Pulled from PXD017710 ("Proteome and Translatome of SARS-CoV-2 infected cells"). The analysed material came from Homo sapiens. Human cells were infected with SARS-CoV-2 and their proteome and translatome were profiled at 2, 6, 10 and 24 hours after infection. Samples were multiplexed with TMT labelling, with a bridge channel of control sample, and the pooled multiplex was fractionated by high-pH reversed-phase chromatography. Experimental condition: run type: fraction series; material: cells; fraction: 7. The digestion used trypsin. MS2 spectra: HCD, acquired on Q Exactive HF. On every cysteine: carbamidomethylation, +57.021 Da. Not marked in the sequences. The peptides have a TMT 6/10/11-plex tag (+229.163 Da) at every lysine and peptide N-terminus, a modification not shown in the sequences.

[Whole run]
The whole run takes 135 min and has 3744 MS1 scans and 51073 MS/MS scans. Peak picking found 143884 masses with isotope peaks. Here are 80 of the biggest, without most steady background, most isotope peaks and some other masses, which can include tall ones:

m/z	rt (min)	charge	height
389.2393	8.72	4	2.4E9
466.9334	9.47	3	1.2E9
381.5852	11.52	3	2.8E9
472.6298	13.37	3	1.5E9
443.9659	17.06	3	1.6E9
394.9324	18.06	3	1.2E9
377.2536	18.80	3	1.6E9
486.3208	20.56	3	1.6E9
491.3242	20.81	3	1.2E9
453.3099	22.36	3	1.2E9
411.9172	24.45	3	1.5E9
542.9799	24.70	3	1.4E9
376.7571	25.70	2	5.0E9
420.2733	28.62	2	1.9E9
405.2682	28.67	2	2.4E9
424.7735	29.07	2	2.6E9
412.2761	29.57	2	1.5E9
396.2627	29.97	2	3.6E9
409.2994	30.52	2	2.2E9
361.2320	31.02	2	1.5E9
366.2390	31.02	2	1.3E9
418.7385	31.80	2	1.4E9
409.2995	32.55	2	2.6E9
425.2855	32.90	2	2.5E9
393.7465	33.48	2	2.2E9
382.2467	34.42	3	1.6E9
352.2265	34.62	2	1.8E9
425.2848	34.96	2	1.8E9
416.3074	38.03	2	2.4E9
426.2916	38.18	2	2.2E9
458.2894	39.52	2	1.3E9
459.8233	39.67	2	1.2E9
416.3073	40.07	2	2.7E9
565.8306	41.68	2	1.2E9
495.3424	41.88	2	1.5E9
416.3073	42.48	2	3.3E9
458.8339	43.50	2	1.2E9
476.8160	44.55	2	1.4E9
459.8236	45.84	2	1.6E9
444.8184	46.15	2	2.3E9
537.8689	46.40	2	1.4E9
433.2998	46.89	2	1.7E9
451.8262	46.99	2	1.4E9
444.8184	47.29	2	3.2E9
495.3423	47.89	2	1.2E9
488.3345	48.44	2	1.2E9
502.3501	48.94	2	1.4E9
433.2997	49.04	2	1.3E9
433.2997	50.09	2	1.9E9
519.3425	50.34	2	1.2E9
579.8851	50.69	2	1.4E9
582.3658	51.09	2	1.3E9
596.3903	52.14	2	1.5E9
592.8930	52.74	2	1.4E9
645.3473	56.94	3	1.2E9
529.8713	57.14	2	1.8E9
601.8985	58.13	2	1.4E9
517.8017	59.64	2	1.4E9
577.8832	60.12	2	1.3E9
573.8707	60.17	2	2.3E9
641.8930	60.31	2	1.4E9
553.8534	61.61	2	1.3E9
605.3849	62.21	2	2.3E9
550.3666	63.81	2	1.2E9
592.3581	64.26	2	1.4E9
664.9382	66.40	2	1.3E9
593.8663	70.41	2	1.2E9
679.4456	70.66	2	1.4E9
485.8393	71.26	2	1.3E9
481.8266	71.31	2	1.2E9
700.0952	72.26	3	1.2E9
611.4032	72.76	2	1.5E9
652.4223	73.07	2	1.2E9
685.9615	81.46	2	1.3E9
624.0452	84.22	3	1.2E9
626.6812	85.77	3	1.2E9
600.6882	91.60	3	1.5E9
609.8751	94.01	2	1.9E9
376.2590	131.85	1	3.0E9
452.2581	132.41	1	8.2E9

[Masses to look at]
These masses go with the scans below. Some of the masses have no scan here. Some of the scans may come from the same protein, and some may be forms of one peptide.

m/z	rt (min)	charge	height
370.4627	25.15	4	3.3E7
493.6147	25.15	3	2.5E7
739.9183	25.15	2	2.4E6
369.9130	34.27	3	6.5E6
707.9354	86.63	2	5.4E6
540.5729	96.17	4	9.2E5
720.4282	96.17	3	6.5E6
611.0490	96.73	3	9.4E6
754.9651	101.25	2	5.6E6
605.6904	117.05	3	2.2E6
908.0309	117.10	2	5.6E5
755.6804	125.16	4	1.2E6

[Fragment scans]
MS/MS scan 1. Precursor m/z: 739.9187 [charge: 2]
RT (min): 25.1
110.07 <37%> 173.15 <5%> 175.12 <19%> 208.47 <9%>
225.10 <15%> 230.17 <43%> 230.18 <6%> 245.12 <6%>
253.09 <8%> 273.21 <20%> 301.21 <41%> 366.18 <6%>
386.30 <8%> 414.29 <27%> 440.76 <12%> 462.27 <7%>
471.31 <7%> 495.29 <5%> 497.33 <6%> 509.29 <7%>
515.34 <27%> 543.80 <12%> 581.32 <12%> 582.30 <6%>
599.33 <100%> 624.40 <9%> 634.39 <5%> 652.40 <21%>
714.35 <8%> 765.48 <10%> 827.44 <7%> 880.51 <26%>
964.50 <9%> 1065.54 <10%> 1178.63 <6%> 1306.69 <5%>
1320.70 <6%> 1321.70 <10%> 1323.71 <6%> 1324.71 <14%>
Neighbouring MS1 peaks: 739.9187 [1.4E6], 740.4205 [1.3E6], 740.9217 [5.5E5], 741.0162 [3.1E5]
First choice: ALTHIDHSLSR
Probability: 0.99
From: Methionine--tRNA ligase, cytoplasmic (MARS1, P56192)
Marked peaks: immonium H at 110.07, y1 at 175.12, HS internal at 225.10, whole tag at 230.17, y2-NH3 at 245.12, DH internal at 253.09, a1 at 273.21, b1 at 301.21, HID internal at 366.18, a2 at 386.30, b2 at 414.29, b6++ at 440.76, y4 at 462.27, b3-H2O at 497.33, b7++ at 509.29, b3 at 515.34, b8-H2O++ at 543.80, y5-H2O at 581.32, y5-NH3 at 582.30, y5 at 599.33, a4 at 624.40, b4-H2O at 634.39, b4 at 652.40, y6 at 714.35, b5 at 765.48, y7 at 827.44, b6 at 880.51, y8 at 964.50, y9 at 1065.54, y10 at 1178.63

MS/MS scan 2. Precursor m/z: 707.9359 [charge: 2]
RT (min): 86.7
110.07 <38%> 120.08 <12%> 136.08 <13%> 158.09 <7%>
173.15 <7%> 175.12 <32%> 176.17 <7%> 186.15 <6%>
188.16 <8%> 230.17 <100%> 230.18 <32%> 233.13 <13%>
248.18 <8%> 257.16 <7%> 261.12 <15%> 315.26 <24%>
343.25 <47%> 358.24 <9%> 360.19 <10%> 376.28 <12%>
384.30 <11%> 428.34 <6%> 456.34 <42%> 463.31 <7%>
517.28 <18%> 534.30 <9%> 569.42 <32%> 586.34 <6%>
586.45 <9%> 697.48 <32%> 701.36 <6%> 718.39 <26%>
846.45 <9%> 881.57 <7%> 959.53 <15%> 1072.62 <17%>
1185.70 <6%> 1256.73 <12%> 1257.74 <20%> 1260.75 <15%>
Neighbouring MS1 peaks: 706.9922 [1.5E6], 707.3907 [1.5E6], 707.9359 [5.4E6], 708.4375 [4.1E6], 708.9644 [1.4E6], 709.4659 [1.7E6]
First choice: LLLQPSPYVR
Probability: 0.99
From: AP-1 complex subunit gamma-like 2 (AP1G2, O75843)
Marked peaks: immonium Y at 136.08, y1-NH3 at 158.09, y1 at 175.12, whole tag at 230.17, PY-CO internal at 233.13, y2-NH3 at 257.16, PY internal at 261.12, a1 at 315.26, b1 at 343.25, PYV internal at 360.19, a2 at 428.34, b2 at 456.34, y4-NH3 at 517.28, y4 at 534.30, b3 at 569.42, b4 at 697.48, y6-NH3 at 701.36, y6 at 718.39, y7 at 846.45, b6 at 881.57, y8 at 959.53, y9 at 1072.62

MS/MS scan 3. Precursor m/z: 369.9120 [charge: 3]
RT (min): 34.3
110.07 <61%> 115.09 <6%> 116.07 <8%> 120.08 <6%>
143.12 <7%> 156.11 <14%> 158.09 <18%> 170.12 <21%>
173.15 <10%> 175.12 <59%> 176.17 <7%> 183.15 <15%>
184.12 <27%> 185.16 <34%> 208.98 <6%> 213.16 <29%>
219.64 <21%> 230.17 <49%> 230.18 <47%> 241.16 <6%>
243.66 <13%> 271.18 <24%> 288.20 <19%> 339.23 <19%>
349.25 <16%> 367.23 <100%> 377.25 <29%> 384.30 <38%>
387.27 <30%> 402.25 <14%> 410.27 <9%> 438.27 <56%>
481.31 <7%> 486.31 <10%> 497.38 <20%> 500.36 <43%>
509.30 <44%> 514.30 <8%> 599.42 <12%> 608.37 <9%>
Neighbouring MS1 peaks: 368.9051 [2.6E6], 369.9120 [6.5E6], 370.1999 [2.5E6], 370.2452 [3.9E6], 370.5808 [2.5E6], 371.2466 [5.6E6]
First choice: HAAVLVLR
Probability: 0.99
From: Serine/threonine-protein kinase mTOR (MTOR, P42345)
Marked peaks: immonium H at 110.07, y1-NH3 at 158.09, y1 at 175.12, b1++ at 184.12, VL-CO internal at 185.16, VL internal at 213.16, b2++ at 219.64, whole tag at 230.17, y2-NH3 at 271.18, y2 at 288.20, a1 at 339.23, b1 at 367.23, y3 at 387.27, a2 at 410.27, b2 at 438.27, a3 at 481.31, y4 at 500.36, b3 at 509.30, y5 at 599.42, b4 at 608.37

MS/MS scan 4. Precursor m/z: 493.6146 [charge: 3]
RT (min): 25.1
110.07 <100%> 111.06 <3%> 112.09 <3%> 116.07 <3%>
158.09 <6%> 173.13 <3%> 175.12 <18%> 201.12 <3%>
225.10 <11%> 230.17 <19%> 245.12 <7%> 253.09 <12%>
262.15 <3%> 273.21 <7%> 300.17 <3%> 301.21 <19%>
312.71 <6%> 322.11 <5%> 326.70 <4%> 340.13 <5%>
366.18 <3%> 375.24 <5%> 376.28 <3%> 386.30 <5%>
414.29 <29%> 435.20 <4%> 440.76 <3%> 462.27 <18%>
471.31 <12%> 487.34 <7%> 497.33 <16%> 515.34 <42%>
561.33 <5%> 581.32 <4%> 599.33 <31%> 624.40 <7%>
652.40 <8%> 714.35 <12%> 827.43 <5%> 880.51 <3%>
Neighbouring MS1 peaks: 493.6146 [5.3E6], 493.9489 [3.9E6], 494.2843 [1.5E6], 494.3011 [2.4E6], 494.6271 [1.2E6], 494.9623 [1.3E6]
Same neutral mass as scan 1, in a different charge state and at about the same time. The peaks in common include scan 1's b4, b6, b6++, y1, y4, y5, y6 and y7.
First choice: ALTHIDHSLSR
Probability: 0.99
From: Methionine--tRNA ligase, cytoplasmic (MARS1, P56192)
Marked peaks: immonium H at 110.07, immonium R-NH3 at 112.09, y1-NH3 at 158.09, SL-CO internal at 173.13, y1 at 175.12, SL internal at 201.12, HS internal at 225.10, whole tag at 230.17, y2-NH3 at 245.12, DH internal at 253.09, y2 at 262.15, a1 at 273.21, y5++ at 300.17, b1 at 301.21, DHS-H2O internal at 322.11, b4++ at 326.70, DHS internal at 340.13, HID internal at 366.18, y3 at 375.24, a2 at 386.30, b2 at 414.29, b6++ at 440.76, y4 at 462.27, a3 at 487.34, b3-H2O at 497.33, b3 at 515.34, y5-H2O at 581.32, y5 at 599.33, a4 at 624.40, b4 at 652.40, y6 at 714.35, y7 at 827.43, b6 at 880.51

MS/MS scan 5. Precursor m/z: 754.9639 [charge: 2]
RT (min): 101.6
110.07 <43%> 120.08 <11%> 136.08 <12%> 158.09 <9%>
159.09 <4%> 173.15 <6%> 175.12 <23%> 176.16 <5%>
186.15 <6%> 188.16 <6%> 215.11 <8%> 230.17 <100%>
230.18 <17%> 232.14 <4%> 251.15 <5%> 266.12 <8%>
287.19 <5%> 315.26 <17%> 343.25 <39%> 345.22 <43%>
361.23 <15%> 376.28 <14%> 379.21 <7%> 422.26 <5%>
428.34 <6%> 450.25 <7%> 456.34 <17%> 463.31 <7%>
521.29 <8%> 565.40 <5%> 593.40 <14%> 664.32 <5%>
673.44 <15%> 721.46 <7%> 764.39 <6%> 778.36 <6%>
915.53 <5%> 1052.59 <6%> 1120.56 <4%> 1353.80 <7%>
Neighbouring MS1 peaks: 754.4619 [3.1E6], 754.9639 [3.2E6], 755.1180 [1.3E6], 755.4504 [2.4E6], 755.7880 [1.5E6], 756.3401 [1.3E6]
First choice: LIHQLLTDIGR picked at isotope +1
Probability: 0.99
From: Serine/threonine-protein kinase mTOR (MTOR, P42345)
Marked peaks: immonium H at 110.07, y1-NH3 at 158.09, y1 at 175.12, y2-NH3 at 215.11, whole tag at 230.17, y2 at 232.14, IH internal at 251.15, HQ internal at 266.12, a1 at 315.26, b1 at 343.25, y3 at 345.22, IHQ internal at 379.21, a2 at 428.34, b2 at 456.34, a3 at 565.40, b3 at 593.40, b4 at 721.46, y8 at 915.53, y9 at 1052.59

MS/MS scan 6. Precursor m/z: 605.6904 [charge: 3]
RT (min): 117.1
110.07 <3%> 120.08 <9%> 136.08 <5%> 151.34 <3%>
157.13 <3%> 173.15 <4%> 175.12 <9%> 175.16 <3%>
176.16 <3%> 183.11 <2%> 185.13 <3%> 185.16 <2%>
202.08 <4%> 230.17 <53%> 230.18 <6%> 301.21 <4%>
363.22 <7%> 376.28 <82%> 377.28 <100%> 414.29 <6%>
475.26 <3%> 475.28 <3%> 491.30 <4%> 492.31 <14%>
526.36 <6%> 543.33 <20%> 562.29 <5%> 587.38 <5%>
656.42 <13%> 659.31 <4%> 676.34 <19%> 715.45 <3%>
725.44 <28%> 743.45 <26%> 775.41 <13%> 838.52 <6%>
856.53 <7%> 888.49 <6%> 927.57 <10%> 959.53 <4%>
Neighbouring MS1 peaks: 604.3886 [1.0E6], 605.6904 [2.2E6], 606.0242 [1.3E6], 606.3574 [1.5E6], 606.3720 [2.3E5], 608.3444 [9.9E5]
First choice: ALELSLALVNSSNVR
Probability: 0.99
From: AP-1 complex subunit gamma-like 2 (AP1G2, O75843)
Marked peaks: y1 at 175.12, whole tag at 230.17, b1 at 301.21, b2 at 414.29, y4 at 475.26, b3 at 543.33, y5 at 562.29, b4 at 656.42, y6-NH3 at 659.31, y6 at 676.34, a5 at 715.45, b5-H2O at 725.44, b5 at 743.45, y7 at 775.41, b6-H2O at 838.52, b6 at 856.53, y8 at 888.49, b7 at 927.57, y9 at 959.53

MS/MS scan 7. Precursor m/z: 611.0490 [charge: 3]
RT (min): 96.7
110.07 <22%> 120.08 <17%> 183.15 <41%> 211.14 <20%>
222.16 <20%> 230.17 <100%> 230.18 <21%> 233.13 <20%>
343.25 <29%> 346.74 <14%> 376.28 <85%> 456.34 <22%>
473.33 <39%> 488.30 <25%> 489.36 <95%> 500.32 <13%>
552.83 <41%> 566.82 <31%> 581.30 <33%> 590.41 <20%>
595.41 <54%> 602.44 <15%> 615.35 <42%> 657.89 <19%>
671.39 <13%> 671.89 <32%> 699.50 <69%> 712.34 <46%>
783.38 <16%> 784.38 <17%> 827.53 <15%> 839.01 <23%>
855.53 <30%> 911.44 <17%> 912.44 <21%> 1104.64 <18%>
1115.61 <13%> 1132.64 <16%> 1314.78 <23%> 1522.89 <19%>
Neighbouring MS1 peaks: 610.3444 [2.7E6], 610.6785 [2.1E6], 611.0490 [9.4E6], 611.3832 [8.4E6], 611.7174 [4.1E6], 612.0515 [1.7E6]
First choice: LIRPYMEPILK
Probability: 0.99
From: Serine/threonine-protein kinase mTOR (MTOR, P42345)
Marked peaks: PI-CO internal at 183.15, PI internal at 211.14, whole tag at 230.17, b1 at 343.25, b4-NH3++ at 346.74, y1 at 376.28, b2 at 456.34, y2 at 489.36, b7++ at 566.82, b3-NH3 at 595.41, y3 at 602.44, b8++ at 615.35, b9++ at 671.89, y4 at 699.50, b5-NH3 at 855.53, a7 at 1104.64, b7-NH3 at 1115.61, b7 at 1132.64

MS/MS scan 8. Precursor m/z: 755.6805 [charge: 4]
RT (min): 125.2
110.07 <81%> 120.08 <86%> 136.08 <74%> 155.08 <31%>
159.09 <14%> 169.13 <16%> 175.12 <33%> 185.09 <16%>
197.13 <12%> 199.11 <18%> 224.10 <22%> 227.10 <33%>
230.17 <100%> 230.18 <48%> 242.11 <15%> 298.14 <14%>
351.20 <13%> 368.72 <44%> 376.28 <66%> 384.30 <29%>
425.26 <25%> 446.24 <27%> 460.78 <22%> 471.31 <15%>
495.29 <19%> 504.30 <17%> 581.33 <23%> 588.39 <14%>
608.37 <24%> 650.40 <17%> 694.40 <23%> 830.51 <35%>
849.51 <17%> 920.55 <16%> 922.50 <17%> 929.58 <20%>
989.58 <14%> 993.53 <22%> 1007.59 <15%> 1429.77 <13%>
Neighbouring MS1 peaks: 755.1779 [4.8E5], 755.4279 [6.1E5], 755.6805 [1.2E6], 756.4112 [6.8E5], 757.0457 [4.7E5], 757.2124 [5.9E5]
First choice: GLAHQLASPGLTTLPEASDVGSITLALR picked at isotope +2
Probability: 0.90
From: Serine/threonine-protein kinase mTOR (MTOR, P42345)
Marked peaks: immonium H at 110.07, y1 at 175.12, SPG-H2O internal at 224.10, whole tag at 230.17, SPG internal at 242.11, PEA internal at 298.14, b5++ at 368.72, b6++ at 425.26, b7++ at 460.78, b3 at 471.31, b8-H2O++ at 495.29, b8++ at 504.30, b10++ at 581.33, b4 at 608.37, y8 at 830.51, b6 at 849.51, b7 at 920.55, y9 at 929.58, b8-H2O at 989.58, b8 at 1007.59

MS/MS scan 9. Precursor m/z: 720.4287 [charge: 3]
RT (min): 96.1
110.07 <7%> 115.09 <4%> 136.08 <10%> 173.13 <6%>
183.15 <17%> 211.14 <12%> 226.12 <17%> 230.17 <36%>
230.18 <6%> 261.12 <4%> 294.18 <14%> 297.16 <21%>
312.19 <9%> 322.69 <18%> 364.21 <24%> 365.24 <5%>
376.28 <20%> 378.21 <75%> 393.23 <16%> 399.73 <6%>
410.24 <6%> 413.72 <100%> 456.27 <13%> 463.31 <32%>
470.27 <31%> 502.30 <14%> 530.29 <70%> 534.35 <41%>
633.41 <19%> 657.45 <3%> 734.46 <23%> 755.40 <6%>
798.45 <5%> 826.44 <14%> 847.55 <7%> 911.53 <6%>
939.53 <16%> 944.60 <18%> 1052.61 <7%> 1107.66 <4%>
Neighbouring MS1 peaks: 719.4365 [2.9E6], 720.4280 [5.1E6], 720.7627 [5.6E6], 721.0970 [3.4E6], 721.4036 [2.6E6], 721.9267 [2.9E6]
First choice: YHPQALIYPLTVASK
Probability: 0.99
From: Serine/threonine-protein kinase mTOR (MTOR, P42345)
Marked peaks: immonium H at 110.07, immonium Y at 136.08, PL-CO internal at 183.15, PL internal at 211.14, PQ internal at 226.12, whole tag at 230.17, YP internal at 261.12, PLT-H2O internal at 294.18, PQA internal at 297.16, PLT internal at 312.19, a1 at 365.24, y1 at 376.28, b4++ at 378.21, b1 at 393.23, PQAL internal at 410.24, b5++ at 413.72, y2 at 463.31, b6++ at 470.27, a2 at 502.30, b2 at 530.29, y3 at 534.35, y4 at 633.41, y5 at 734.46, b4 at 755.40, a5 at 798.45, b5 at 826.44, y6 at 847.55, a6 at 911.53, b6 at 939.53, y7 at 944.60, b7 at 1052.61, y8 at 1107.66

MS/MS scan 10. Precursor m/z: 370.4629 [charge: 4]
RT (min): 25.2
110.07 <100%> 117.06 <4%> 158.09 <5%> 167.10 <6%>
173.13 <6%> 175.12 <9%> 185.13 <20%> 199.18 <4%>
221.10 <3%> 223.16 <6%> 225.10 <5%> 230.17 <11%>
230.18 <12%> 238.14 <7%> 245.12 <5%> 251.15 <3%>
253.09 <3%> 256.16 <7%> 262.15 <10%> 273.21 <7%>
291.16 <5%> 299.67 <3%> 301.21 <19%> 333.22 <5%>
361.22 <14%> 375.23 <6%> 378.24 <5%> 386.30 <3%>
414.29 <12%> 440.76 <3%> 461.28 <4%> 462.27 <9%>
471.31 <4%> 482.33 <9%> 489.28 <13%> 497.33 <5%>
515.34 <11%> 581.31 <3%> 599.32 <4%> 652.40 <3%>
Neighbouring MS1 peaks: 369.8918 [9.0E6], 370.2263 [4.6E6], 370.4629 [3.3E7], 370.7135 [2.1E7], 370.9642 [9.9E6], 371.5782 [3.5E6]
Same neutral mass as scan 1, in a different charge state and at about the same time. Shared peaks include scan 1's b1, b2, b3, b4, b6++, y1, y4 and y5.
First choice: ALTHIDHSLSR
Probability: 0.99
From: Methionine--tRNA ligase, cytoplasmic (MARS1, P56192)
Marked peaks: immonium H at 110.07, y1-NH3 at 158.09, y1 at 175.12, HI-CO internal at 223.16, HS internal at 225.10, whole tag at 230.17, y2-NH3 at 245.12, HI internal at 251.15, DH internal at 253.09, y2 at 262.15, a1 at 273.21, y5-H2O++ at 291.16, b1 at 301.21, y3 at 375.23, a2 at 386.30, b2 at 414.29, b6++ at 440.76, y4 at 462.27, b3-H2O at 497.33, b3 at 515.34, y5-H2O at 581.31, y5 at 599.32, b4 at 652.40

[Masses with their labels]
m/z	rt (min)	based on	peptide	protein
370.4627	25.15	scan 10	ALTHIDHSLSR	MARS1
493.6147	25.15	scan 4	ALTHIDHSLSR	MARS1
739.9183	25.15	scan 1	ALTHIDHSLSR	MARS1
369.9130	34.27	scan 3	HAAVLVLR	MTOR
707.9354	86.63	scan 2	LLLQPSPYVR	AP1G2
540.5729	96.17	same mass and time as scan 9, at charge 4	YHPQALIYPLTVASK	MTOR
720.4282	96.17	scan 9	YHPQALIYPLTVASK	MTOR
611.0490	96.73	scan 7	LIRPYMEPILK	MTOR
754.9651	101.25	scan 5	LIHQLLTDIGR picked at isotope +1	MTOR
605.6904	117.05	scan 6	ALELSLALVNSSNVR	AP1G2
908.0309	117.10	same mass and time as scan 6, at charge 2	ALELSLALVNSSNVR	AP1G2
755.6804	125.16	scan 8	GLAHQLASPGLTTLPEASDVGSITLALR picked at isotope +2	MTOR

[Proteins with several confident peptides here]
- Scans 2 and 6: 2 peptides of AP-1 complex subunit gamma-like 2 (AP1G2, O75843). These scans cover residues 146-155 and 366-380 of its 785 residues.
- Scans 3, 5, 7, 8 and 9: 5 peptides of Serine/threonine-protein kinase mTOR (MTOR, P42345). These scans cover residues 166-173, 560-587, 767-777 and 1956-1981 of its 2549 residues.